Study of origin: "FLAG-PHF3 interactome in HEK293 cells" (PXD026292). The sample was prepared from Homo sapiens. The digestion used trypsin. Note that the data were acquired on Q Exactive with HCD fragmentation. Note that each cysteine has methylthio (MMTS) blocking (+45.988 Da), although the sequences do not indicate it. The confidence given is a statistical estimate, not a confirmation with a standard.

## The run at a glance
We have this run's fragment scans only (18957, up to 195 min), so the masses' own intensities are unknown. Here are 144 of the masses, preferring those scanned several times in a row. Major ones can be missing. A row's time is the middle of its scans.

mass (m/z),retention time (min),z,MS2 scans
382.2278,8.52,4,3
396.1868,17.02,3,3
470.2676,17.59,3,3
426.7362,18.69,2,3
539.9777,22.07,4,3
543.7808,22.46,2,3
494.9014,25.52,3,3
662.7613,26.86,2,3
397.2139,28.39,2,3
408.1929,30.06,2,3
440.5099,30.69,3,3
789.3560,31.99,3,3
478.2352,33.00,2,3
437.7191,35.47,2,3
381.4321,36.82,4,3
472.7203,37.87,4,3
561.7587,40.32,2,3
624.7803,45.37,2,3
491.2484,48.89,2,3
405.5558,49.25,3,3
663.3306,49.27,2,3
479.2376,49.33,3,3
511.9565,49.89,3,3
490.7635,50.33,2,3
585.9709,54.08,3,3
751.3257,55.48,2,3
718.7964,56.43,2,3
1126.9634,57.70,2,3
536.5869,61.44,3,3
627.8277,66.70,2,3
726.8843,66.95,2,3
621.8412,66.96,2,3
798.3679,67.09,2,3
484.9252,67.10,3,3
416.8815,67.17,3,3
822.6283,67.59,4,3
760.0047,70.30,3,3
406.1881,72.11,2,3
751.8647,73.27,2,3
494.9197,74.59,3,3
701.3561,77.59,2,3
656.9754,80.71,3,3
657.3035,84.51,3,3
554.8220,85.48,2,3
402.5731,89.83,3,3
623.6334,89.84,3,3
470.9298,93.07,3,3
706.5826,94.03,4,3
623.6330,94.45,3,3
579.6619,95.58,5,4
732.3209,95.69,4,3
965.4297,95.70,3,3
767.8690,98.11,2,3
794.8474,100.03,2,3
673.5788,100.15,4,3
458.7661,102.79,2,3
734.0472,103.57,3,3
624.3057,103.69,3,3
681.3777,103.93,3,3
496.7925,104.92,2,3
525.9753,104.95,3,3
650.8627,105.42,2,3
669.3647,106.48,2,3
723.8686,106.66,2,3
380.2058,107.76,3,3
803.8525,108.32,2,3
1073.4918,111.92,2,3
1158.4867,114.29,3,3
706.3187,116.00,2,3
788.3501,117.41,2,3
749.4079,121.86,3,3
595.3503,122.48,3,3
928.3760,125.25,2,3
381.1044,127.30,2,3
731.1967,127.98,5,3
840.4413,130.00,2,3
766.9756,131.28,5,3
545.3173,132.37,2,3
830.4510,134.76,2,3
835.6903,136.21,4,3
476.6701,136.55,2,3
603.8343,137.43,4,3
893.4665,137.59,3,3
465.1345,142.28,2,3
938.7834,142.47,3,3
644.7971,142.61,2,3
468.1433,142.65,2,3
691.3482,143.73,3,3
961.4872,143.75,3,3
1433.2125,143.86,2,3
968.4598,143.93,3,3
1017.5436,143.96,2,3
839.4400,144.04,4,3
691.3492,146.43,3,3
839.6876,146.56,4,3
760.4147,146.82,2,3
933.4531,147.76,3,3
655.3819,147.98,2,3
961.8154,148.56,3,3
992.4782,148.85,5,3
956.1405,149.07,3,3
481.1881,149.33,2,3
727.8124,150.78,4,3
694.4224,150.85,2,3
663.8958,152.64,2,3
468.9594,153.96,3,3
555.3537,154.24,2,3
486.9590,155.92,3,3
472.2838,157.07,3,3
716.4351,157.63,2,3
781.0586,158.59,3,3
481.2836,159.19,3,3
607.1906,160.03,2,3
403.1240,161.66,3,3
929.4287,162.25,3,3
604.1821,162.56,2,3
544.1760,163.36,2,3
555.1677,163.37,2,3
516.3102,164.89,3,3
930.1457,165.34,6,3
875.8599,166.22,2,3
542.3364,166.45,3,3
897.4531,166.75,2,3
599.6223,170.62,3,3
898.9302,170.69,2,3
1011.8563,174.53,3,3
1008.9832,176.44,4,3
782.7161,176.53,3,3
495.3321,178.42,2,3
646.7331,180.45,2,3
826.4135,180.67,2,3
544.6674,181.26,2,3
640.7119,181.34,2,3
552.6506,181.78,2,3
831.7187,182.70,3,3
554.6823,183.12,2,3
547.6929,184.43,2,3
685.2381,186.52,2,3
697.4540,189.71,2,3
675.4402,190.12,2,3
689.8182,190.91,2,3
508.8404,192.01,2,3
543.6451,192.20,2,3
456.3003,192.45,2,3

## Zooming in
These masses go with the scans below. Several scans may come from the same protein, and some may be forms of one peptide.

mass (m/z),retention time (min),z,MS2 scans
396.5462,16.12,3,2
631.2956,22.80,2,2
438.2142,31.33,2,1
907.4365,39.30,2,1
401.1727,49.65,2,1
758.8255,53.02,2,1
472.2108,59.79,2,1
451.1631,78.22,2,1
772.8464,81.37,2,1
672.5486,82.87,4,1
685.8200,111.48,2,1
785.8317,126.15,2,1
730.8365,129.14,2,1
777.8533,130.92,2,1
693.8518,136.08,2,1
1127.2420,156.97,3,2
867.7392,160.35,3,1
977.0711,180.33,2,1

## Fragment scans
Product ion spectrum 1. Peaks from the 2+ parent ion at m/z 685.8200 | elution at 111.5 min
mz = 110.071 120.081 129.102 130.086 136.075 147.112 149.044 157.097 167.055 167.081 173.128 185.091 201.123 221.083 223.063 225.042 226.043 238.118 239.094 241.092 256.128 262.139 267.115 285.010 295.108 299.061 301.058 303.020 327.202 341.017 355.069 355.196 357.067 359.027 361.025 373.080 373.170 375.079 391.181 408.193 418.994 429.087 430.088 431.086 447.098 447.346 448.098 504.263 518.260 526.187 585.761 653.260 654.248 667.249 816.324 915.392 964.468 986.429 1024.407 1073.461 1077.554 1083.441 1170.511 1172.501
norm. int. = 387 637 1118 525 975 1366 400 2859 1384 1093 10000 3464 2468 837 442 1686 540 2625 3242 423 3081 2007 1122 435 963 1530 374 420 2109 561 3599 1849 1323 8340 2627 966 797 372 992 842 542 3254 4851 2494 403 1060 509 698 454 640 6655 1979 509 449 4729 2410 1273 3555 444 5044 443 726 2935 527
Proposed peptide: SLPSAVYCIEDK (confidence 99%)
Source protein: U4/U6.U5 tri-snRNP-associated protein 1 (SART1, O43290)
Peak assignments:
147.11,y1
262.14,y2
391.18,y3
504.26,y4
653.26,y5
816.32,y6
915.39,y7
986.43,y8
1073.46,y9
1170.51,y10
585.76,y10++
201.12,b2
129.10,y1-H2O
130.09,y1-NH3
373.17,y3-H2O
173.13,a2
157.10,int. PS-CO
167.08,int. PS-H2O
185.09,int. PS
238.12,int. PSA-H2O
256.13,int. PSA
355.20,int. PSAV
518.26,int. PSAVY
136.08,imm(Y)

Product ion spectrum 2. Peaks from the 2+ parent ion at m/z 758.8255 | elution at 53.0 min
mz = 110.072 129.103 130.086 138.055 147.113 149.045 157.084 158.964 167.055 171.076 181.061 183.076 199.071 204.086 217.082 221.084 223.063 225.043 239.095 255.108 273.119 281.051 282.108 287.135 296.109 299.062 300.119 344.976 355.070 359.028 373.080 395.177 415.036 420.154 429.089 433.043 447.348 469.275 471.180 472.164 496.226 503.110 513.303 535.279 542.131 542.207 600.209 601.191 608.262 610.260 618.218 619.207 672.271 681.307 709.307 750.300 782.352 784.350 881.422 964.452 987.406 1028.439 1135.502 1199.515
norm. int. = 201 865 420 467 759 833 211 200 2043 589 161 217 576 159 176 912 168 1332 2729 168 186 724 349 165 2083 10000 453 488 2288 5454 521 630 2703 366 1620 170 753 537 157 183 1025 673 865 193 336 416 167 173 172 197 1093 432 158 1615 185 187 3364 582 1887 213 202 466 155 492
Proposed peptide: ESTGNM(+15.99)VTGQTVCK (confidence 99%)
Source protein: Condensin complex subunit 1 (NCAPD2, Q15021)
Peak assignments:
147.11,y1
296.11,y2
395.18,y3
496.23,y4
681.31,y6
782.35,y7
881.42,y8
1199.52,y11
217.08,b2
129.10,y1-H2O
130.09,y1-NH3
964.45,y9-CH4SO
199.07,b2-H2O
300.12,b3-H2O
471.18,b5-H2O
472.16,b5-NH3
618.22,b6-H2O
619.21,b6-NH3
255.11,int. TGN-H2O
273.12,int. TGN
287.14,int. TGQ
420.15,int. TGNM(+15.99)

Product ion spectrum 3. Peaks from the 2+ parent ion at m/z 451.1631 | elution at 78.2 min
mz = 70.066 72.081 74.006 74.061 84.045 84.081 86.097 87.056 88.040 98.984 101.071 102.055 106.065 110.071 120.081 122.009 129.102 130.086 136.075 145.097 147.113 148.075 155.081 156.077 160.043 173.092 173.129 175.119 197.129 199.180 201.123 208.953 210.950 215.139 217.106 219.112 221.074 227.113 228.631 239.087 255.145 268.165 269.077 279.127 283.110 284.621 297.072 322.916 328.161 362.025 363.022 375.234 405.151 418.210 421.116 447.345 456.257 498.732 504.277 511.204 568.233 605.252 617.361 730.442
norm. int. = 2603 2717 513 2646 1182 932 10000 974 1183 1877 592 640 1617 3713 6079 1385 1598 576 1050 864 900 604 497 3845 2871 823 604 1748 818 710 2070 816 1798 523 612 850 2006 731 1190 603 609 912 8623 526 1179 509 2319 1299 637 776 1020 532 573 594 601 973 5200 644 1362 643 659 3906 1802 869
Proposed peptide: CFCPSPR (confidence 85%)
Source protein: Neurogenic locus notch homolog protein 2 (NOTCH2, Q04721)
Peak assignments:
175.12,y1
456.26,y4
228.63,y4++
605.25,y5
297.07,b2
255.15,y2-NH3
122.01,a1
269.08,a2
70.07,imm(P)
120.08,imm(F)

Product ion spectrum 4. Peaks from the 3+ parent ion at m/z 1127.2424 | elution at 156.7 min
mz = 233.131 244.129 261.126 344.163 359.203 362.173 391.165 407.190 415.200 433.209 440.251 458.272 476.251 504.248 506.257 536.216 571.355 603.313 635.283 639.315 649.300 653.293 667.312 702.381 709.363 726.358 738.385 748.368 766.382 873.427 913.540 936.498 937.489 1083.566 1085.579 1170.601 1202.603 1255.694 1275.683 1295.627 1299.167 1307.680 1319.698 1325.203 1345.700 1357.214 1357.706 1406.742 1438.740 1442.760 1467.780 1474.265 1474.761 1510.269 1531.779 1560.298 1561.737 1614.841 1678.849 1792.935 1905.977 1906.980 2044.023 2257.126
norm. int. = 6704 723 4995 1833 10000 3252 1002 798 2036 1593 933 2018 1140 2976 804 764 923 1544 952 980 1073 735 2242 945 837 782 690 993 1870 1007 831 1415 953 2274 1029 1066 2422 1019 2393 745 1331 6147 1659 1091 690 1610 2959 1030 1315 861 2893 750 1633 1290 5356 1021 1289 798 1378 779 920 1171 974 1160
Proposed peptide: M(+15.99)ITAAYVPLPTYHNLFPDSM(+15.99)TATQLLVPSR (confidence 99%)
Source protein: RNA-binding protein 39 (RBM39, Q14498)
Peak assignments:
359.20,y3
458.27,y4
571.36,y5
913.54,y8
1319.70,y12
1531.78,y14
1678.85,y15
1905.98,y17
1202.60,y21++
1307.68,y23++
1357.21,y24++
1438.74,y25++
1474.27,y26++
1560.30,y28++
261.13,b2
362.17,b3
433.21,b4
504.25,b5
667.31,b6
766.38,b7
1474.76,b13
1255.69,y12-CH4SO
709.36,y13-NH3++
1467.78,y14-CH4SO
1614.84,y15-CH4SO
1170.60,y21-CH4SO++
1299.17,y23-NH3++
1325.20,y24-CH4SO++
1406.74,y25-CH4SO++
344.16,b3-H2O
415.20,b4-H2O
440.25,b5-CH4SO
603.31,b6-CH4SO
649.30,b6-H2O
702.38,b7-CH4SO
748.37,b7-H2O
233.13,a2
476.25,a5
639.32,a6
738.39,a7
244.13,int. TAA
407.19,int. TAAY
726.36,int. PTYHNL
1357.71,y24++ iso1
1906.98,y17 iso1

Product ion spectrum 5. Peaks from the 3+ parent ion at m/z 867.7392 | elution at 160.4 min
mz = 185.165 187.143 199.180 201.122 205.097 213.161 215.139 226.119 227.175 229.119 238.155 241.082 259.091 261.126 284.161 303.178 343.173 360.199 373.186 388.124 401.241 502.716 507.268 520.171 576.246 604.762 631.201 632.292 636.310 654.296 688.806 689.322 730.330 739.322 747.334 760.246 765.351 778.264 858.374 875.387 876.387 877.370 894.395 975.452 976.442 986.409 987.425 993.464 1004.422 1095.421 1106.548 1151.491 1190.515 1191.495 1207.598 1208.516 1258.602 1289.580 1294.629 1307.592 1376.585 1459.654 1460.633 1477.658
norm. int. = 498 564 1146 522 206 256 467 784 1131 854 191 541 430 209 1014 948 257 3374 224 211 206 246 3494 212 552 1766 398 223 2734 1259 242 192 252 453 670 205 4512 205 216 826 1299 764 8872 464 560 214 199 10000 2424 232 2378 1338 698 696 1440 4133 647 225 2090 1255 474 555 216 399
Proposed peptide: LLEEM(+15.99)DQEFGVSTLVEEEFGQR (confidence 99%)
Source protein: U4/U6.U5 tri-snRNP-associated protein 1 (SART1, O43290)
Peak assignments:
303.18,y2
360.20,y3
507.27,y4
636.31,y5
765.35,y6
894.40,y7
993.46,y8
1106.55,y9
1207.60,y10
1294.63,y11
227.18,b2
632.29,b5
875.39,b7
1004.42,b8
1151.49,b9
1208.52,b10
1307.59,b11
343.17,y3-NH3
876.39,y7-H2O
877.37,y7-NH3
975.45,y8-H2O
976.44,y8-NH3
986.41,b8-H2O
1190.52,b10-H2O
1191.50,b10-NH3
1289.58,b11-H2O
1477.66,b13-H2O
199.18,a2
185.17,int. LV-CO
187.14,int. TL-CO
201.12,int. VE-CO
205.10,int. FG
213.16,int. LV
215.14,int. TL
229.12,int. VE
241.08,int. EE-H2O
259.09,int. EE
401.24,int. VSTL
520.17,int. EM(+15.99)DQ

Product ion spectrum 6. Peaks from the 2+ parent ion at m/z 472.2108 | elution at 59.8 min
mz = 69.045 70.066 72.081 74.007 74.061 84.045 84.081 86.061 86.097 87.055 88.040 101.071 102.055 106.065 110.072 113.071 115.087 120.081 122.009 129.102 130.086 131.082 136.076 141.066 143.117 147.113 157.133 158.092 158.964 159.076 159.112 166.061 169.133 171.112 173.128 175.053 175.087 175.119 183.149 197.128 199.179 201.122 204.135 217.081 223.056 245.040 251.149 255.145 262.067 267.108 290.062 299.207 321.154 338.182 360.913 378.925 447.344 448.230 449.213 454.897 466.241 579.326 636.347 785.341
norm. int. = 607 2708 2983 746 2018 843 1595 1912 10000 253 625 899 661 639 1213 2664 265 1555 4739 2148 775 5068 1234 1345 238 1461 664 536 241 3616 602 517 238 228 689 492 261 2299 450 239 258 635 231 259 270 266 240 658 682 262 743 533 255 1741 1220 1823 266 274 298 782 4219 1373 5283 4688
Proposed peptide: GTCGIQYR (confidence 99%)
Source protein: DNA-directed RNA polymerase II subunit RPB2 (POLR2B, P30876)
Peak assignments:
175.12,y1
338.18,y2
466.24,y3
579.33,y4
636.35,y5
785.34,y6
159.08,b2
158.09,y1-NH3
321.15,y2-NH3
448.23,y3-H2O
449.21,y3-NH3
141.07,b2-H2O
290.06,b3-H2O
131.08,a2
143.12,int. GI-CO
171.11,int. GI
74.06,imm(T)
84.05,imm(Q-NH3)
86.10,imm(L/I)
101.07,imm(Q)
136.08,imm(Y)

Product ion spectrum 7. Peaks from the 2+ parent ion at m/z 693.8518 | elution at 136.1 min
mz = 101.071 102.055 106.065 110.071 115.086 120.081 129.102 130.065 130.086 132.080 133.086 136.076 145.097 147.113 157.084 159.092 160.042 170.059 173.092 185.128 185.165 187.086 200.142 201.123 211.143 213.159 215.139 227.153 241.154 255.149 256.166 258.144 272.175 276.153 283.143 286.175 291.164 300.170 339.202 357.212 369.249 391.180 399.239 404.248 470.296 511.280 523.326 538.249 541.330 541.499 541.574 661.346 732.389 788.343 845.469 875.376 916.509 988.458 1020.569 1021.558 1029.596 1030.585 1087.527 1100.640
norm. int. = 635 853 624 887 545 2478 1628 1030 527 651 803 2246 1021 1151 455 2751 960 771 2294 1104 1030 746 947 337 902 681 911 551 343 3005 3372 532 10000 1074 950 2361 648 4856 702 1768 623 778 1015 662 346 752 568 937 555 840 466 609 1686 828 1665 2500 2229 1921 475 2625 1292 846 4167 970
Proposed peptide: WIVISSYFDEK (confidence 99%)
Source protein: DNA-directed RNA polymerase II subunit RPB2 (POLR2B, P30876)
Peak assignments:
147.11,y1
276.15,y2
391.18,y3
538.25,y4
788.34,y6
875.38,y7
988.46,y8
1087.53,y9
300.17,b2
399.24,b3
129.10,y1-H2O
130.09,y1-NH3
258.14,y2-H2O
272.18,a2
185.17,int. IV-CO
201.12,int. IS
213.16,int. IV
102.06,imm(E)
120.08,imm(F)
136.08,imm(Y)
159.09,imm(W)

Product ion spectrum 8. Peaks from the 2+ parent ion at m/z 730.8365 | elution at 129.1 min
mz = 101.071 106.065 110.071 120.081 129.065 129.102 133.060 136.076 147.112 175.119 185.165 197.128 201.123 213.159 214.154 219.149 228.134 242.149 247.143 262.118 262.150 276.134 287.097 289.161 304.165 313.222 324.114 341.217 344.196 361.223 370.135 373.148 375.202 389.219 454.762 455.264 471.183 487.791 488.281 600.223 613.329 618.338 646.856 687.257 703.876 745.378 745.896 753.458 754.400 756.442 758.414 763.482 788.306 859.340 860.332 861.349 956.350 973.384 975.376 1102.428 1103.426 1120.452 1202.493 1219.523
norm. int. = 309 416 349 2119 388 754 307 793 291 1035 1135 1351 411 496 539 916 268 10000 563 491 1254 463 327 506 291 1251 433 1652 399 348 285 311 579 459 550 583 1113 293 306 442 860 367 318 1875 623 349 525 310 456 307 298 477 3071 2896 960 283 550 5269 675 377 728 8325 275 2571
Proposed peptide: GAIVFNATSEFCR (confidence 99%)
Source protein: U4/U6.U5 tri-snRNP-associated protein 1 (SART1, O43290)
Peak assignments:
175.12,y1
324.11,y2
471.18,y3
600.22,y4
687.26,y5
788.31,y6
859.34,y7
973.38,y8
1120.45,y9
1219.52,y10
129.07,b2
242.15,b3
341.22,b4
488.28,b5
956.35,y8-NH3
1103.43,y9-NH3
1202.49,y10-NH3
101.07,a2
214.15,a3
313.22,a4
185.17,int. IV-CO
213.16,int. IV
219.15,int. VF-CO
247.14,int. VF
262.12,int. FN
120.08,imm(F)

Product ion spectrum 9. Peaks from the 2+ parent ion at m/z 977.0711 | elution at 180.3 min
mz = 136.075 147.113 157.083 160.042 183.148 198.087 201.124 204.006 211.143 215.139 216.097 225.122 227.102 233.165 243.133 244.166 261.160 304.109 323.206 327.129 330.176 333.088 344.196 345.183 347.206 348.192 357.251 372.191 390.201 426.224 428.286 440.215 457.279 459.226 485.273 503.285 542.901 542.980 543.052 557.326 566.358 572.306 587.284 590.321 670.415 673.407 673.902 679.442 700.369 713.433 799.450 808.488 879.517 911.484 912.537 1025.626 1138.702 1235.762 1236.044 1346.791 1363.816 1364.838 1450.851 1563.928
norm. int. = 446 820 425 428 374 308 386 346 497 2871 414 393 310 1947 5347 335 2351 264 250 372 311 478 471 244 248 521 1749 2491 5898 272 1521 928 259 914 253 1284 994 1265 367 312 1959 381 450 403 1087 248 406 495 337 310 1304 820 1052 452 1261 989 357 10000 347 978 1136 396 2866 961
Proposed peptide: EIFLSQPILLELEAPLK (confidence 99%)
Source protein: Serine/threonine-protein phosphatase PP1-alpha catalytic subunit (PPP1CA, P62136) (or a close relative)
Peak assignments:
147.11,y1
357.25,y3
428.29,y4
557.33,y5
670.42,y6
799.45,y7
912.54,y8
1025.63,y9
1138.70,y10
1235.76,y11
1363.82,y12
1450.85,y13
1563.93,y14
243.13,b2
390.20,b3
503.29,b4
590.32,b5
1346.79,y12-NH3
673.41,y12-H2O++
673.90,y12-NH3++
225.12,b2-H2O
372.19,b3-H2O
485.27,b4-H2O
572.31,b5-H2O
700.37,b6-H2O
911.48,b8-NH3
215.14,a2
183.15,int. PI-CO
198.09,int. SQ-H2O
201.12,int. LS
211.14,int. PI
216.10,int. SQ
233.17,int. IF-CO
261.16,int. IF
348.19,int. FLS
566.36,int. PILLE
679.44,int. PILLEL

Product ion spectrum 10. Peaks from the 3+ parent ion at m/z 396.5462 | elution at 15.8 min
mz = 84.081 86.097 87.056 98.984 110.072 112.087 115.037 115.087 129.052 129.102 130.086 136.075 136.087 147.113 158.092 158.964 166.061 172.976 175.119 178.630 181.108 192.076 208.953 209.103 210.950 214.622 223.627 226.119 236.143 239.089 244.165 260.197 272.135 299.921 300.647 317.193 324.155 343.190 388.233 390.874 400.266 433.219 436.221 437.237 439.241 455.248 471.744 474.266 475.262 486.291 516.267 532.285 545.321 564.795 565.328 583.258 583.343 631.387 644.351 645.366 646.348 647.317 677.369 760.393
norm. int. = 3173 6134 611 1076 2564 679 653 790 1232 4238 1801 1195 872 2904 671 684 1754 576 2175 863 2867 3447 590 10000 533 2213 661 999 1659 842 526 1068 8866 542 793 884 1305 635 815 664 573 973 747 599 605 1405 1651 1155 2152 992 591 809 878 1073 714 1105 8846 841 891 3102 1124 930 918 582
Proposed peptide: RRDDGLSAAAR (confidence 99%)
Source protein: Small EDRK-rich factor 2 (SERF2, P84101)
Peak assignments:
175.12,y1
317.19,y3
388.23,y4
475.26,y5
645.37,y7
760.39,y8
516.27,y10++
214.62,b3++
272.14,b4++
300.65,b5++
436.22,b8++
471.74,b9++
158.09,y1-NH3
583.26,b5-NH3
390.87,precursor-NH3+++
86.10,imm(L/I)
112.09,imm(R-NH3)

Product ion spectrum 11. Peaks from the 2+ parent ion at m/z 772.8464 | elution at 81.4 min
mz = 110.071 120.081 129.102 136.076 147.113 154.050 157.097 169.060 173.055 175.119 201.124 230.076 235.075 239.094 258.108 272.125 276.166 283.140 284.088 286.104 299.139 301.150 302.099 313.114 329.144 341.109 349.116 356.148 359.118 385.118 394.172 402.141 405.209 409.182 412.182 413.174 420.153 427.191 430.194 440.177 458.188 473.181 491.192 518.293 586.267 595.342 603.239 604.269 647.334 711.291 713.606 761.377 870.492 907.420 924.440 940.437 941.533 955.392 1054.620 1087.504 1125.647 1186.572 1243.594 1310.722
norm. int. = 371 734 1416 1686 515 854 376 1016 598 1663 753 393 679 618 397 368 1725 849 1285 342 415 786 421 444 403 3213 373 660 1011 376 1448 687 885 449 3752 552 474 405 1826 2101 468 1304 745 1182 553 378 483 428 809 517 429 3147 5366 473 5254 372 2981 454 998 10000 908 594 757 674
Proposed peptide: EGDGVYYNELETR (confidence 99%)
Source protein: RNA polymerase II-associated factor 1 homolog (PAF1, Q8N7H5)
Peak assignments:
175.12,y1
276.17,y2
405.21,y3
518.29,y4
647.33,y5
761.38,y6
924.44,y7
1087.50,y8
1186.57,y9
1243.59,y10
302.10,b3
359.12,b4
458.19,b5
907.42,y7-NH3
169.06,b2-H2O
284.09,b3-H2O
341.11,b4-H2O
440.18,b5-H2O
603.24,b6-H2O
430.19,a5
129.10,int. GV-CO
157.10,int. GV
173.06,int. GD
230.08,int. GDG
272.13,int. DGV
329.14,int. GDGV
136.08,imm(Y)
Probable co-eluting peptide: SM(+15.99)GGAAIAPPTSLVEK (2+, m/z 772.90): y1 147.11, b2 235.08, b4 349.12, b5 420.15, b6 491.19, y8 870.49, y9 941.53, y10 1054.62, y11 1125.65, y14 1310.72

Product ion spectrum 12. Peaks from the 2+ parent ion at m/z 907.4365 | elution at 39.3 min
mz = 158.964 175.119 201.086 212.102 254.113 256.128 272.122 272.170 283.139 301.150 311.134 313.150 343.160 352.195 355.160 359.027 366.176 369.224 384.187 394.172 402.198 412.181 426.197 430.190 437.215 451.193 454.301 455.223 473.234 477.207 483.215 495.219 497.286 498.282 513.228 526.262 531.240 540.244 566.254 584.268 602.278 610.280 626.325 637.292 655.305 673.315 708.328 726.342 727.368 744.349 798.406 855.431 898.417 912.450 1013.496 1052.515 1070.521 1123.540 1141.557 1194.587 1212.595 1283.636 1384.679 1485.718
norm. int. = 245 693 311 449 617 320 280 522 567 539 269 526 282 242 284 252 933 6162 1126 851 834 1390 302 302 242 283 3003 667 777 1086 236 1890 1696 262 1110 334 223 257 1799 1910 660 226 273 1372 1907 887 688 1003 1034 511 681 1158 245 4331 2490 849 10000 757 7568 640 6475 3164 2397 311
Proposed peptide: EAAGTTAAAGTGGATEQPPR (confidence 99%)
Source protein: U4/U6.U5 tri-snRNP-associated protein 1 (SART1, O43290)
Peak assignments:
175.12,y1
272.17,y2
369.22,y3
497.29,y4
626.33,y5
727.37,y6
798.41,y7
855.43,y8
912.45,y9
1013.50,y10
1070.52,y11
1141.56,y12
1212.60,y13
1283.64,y14
1384.68,y15
1485.72,y16
201.09,b2
272.12,b3
430.19,b5
531.24,b6
602.28,b7
673.32,b8
744.35,b9
352.20,y3-NH3
1052.52,y11-H2O
1123.54,y12-H2O
1194.59,y13-H2O
254.11,b3-H2O
311.13,b4-H2O
412.18,b5-H2O
513.23,b6-H2O
584.27,b7-H2O
655.31,b8-H2O
726.34,b9-H2O
402.20,a5
301.15,int. AAGT
355.16,int. EQP

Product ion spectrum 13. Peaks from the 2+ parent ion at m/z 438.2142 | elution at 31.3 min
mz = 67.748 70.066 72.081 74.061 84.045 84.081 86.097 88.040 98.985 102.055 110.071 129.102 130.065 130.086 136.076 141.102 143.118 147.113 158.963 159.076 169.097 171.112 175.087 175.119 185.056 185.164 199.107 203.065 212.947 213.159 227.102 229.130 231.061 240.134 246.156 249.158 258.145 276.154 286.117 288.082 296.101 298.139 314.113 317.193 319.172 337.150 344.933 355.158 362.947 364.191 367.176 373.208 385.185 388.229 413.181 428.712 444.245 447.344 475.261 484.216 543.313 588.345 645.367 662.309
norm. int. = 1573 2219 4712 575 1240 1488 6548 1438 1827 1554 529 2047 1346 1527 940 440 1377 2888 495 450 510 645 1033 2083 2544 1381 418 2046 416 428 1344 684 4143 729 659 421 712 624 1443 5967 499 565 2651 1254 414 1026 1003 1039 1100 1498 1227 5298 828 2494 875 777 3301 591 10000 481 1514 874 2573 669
Against scan 10, this peptide measures about 312.20 Da lighter. The peaks in common include scan 10's y1, y3, y4, y5 and y7.
Proposed peptide: DDGLSAAAR (confidence 99%)
Source protein: Small EDRK-rich factor 2 (SERF2, P84101)
Peak assignments:
175.12,y1
246.16,y2
317.19,y3
388.23,y4
475.26,y5
588.35,y6
645.37,y7
231.06,b2
288.08,b3
229.13,y2-NH3
88.04,a1
203.07,a2
240.13,int. GLS-H2O
258.15,int. GLS
86.10,imm(L/I)

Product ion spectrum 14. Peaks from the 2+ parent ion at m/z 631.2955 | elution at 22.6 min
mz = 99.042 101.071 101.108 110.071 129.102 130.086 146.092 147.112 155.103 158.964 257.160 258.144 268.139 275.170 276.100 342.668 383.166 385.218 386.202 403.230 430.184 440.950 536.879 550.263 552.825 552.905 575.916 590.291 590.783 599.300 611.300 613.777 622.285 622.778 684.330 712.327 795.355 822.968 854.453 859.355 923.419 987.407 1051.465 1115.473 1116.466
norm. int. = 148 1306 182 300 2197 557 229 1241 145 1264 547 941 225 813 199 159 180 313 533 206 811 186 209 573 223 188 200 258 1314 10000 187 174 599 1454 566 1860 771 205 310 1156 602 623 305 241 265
Proposed peptide: (-17.03)-QRDSEIM(+15.99)QQK (confidence 99%)
Source protein: Small EDRK-rich factor 2 (SERF2, P84101)
Peak assignments:
147.11,y1
275.17,y2
403.23,y3
550.26,y4
268.14,b2
383.17,b3
712.33,b6
859.36,b7
430.18,b7++
987.41,b8
1115.47,b9
129.10,y1-H2O
130.09,y1-NH3
257.16,y2-H2O
258.14,y2-NH3
385.22,y3-H2O
386.20,y3-NH3
795.36,b7-CH4SO
923.42,b8-CH4SO
684.33,a6
622.29,precursor-H2O++
622.78,precursor-NH3++
101.07,imm(Q)
101.11,imm(K)

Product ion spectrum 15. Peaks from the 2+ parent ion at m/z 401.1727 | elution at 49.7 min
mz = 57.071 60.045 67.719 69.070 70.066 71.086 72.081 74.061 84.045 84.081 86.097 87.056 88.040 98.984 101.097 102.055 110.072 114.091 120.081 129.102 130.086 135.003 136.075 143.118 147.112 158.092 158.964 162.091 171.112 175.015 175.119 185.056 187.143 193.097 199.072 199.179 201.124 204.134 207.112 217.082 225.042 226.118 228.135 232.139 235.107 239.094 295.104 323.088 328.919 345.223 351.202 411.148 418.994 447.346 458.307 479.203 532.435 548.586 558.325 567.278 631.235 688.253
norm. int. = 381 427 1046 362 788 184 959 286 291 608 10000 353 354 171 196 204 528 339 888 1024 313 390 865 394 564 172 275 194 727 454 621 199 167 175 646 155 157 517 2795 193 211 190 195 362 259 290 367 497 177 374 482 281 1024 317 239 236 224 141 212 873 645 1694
Proposed peptide: IGGYSCR (confidence 98%)
Source protein: Neurogenic locus notch homolog protein 2 (NOTCH2, Q04721)
Peak assignments:
175.12,y1
411.15,y3
631.24,y5
688.25,y6
171.11,b2
228.14,b3
158.09,y1-NH3
143.12,a2
60.05,imm(S)
86.10,imm(L/I)
136.08,imm(Y)

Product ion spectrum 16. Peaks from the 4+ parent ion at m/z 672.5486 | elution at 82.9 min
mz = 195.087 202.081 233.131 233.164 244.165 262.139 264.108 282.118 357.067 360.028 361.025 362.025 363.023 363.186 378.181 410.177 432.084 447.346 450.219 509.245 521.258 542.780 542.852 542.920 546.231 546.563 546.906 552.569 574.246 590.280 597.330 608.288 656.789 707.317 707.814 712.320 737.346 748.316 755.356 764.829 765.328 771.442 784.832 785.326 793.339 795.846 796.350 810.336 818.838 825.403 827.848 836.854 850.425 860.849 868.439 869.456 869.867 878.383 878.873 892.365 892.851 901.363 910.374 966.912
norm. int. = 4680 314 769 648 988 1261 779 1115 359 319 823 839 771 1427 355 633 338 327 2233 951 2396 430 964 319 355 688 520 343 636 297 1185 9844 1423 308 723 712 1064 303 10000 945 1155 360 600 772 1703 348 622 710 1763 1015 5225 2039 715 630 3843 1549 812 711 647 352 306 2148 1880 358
Proposed peptide: GHSGAVM(+15.99)ELHYNTDGSM(+15.99)LFSASTDK (confidence 99%)
Source protein: U5 small nuclear ribonucleoprotein 40 kDa protein (SNRNP40, Q96DI7)
Peak assignments:
262.14,y2
363.19,y3
450.22,y4
521.26,y5
608.29,y6
755.36,y7
378.18,y7++
868.44,y8
195.09,b2
282.12,b3
410.18,b5
509.25,b6
785.33,b8
656.79,b12++
707.32,b13++
764.83,b14++
793.34,b15++
836.85,b16++
910.37,b17++
966.91,b18++
590.28,y6-H2O
737.35,y7-H2O
850.43,y8-H2O
264.11,b3-H2O
784.83,b15-NH3++
827.85,b16-H2O++
901.36,b17-H2O++
765.33,b14++ iso1

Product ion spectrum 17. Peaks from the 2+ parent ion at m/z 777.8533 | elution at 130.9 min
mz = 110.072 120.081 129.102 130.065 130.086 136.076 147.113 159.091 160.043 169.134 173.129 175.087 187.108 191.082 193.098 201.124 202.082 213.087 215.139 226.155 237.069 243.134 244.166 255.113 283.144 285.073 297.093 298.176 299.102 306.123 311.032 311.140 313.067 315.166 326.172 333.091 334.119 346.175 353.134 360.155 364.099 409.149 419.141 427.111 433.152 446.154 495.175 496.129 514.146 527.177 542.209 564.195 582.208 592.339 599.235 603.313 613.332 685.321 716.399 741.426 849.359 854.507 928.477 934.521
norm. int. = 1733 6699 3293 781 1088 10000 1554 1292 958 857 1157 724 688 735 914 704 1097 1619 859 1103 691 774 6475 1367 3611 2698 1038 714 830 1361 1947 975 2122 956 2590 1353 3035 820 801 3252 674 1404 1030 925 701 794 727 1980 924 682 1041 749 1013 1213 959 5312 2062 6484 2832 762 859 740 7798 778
Proposed peptide: YCNSLPDIPFDPK (confidence 99%)
Source protein: RNA polymerase II-associated factor 1 homolog (PAF1, Q8N7H5)
Peak assignments:
147.11,y1
244.17,y2
603.31,y5
716.40,y6
928.48,y8
313.07,b2
427.11,b3
514.15,b4
129.10,y1-H2O
130.09,y1-NH3
226.16,y2-H2O
496.13,b4-H2O
285.07,a2
173.13,int. SL-CO
201.12,int. SL
202.08,int. NS
213.09,int. PD
298.18,int. SLP
315.17,int. NSL
326.17,int. LPD
360.16,int. PFD
685.32,int. PDIPFD
120.08,imm(F)
136.08,imm(Y)

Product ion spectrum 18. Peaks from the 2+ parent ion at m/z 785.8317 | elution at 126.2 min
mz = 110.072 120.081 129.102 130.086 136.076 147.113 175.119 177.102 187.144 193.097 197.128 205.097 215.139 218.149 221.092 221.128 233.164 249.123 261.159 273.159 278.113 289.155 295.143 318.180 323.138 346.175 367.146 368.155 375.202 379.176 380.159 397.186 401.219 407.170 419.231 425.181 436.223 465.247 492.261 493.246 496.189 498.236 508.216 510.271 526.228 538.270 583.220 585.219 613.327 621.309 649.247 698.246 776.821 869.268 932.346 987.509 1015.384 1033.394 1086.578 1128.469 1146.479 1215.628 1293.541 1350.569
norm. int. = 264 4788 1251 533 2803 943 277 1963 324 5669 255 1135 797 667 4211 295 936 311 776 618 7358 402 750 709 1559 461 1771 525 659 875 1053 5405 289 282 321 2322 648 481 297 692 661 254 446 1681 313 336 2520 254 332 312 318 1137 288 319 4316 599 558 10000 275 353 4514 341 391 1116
Proposed peptide: GYGFITFSDSECAK (confidence 99%)
Source protein: RNA-binding protein 39 (RBM39, Q14498)
Peak assignments:
147.11,y1
218.15,y2
367.15,y3
496.19,y4
583.22,y5
698.25,y6
932.35,y8
1033.39,y9
1146.48,y10
1293.54,y11
1350.57,y12
221.09,b2
278.11,b3
425.18,b4
538.27,b5
129.10,y1-H2O
130.09,y1-NH3
1015.38,y9-H2O
1128.47,y10-H2O
407.17,b4-H2O
193.10,a2
397.19,a4
510.27,a5
776.82,precursor-H2O++
177.10,int. GF-CO
187.14,int. IT-CO
197.13,int. IT-H2O
205.10,int. GF
215.14,int. IT
221.13,int. TF-CO
233.16,int. FI-CO
249.12,int. TF
261.16,int. FI
318.18,int. GFI
419.23,int. GFIT
120.08,imm(F)
136.08,imm(Y)

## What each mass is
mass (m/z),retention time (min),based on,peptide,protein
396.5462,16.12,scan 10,RRDDGLSAAAR,SERF2
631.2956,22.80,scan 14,(-17.03)-QRDSEIM(+15.99)QQK,SERF2
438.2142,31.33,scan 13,DDGLSAAAR,SERF2
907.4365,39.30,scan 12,EAAGTTAAAGTGGATEQPPR,SART1
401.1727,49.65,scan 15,IGGYSCR,NOTCH2
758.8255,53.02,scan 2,ESTGNM(+15.99)VTGQTVCK,NCAPD2
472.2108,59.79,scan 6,GTCGIQYR,POLR2B
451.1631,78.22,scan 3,CFCPSPR,NOTCH2
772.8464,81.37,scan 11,EGDGVYYNELETR,PAF1
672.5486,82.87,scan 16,GHSGAVM(+15.99)ELHYNTDGSM(+15.99)LFSASTDK,SNRNP40
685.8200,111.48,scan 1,SLPSAVYCIEDK,SART1
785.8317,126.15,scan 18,GYGFITFSDSECAK,RBM39
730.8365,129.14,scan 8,GAIVFNATSEFCR,SART1
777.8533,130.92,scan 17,YCNSLPDIPFDPK,PAF1
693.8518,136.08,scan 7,WIVISSYFDEK,POLR2B
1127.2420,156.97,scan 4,M(+15.99)ITAAYVPLPTYHNLFPDSM(+15.99)TATQLLVPSR,RBM39
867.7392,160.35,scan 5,LLEEM(+15.99)DQEFGVSTLVEEEFGQR,SART1
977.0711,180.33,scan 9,EIFLSQPILLELEAPLK,PPP1CA (or a close relative)

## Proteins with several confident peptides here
- Scans 1, 5, 8 and 12: 4 peptides of U4/U6.U5 tri-snRNP-associated protein 1 (SART1, O43290). These scans cover residues 12-31, 223-244, 549-561 and 667-678 of its 800 residues.
- Scans 3 and 15: 2 peptides of Neurogenic locus notch homolog protein 2 (NOTCH2, Q04721). These scans cover residues 1245-1251 and 1366-1372 of its 2471 residues.
- Scans 4 and 18: 2 peptides of RNA-binding protein 39 (RBM39, Q14498). These scans cover residues 292-305 and 500-529 of its 530 residues.
- Scans 6 and 7: 2 peptides of DNA-directed RNA polymerase II subunit RPB2 (POLR2B, P30876). These scans cover residues 27-37 and 943-950 of its 1174 residues.
- Scans 10, 13 and 14: 3 peptides of Small EDRK-rich factor 2 (SERF2, P84101). These scans cover residues 26-36 and 38-47 of its 59 residues.
- Scans 11 and 17: 2 peptides of RNA polymerase II-associated factor 1 homolog (PAF1, Q8N7H5). These scans cover residues 35-47 and 317-329 of its 531 residues.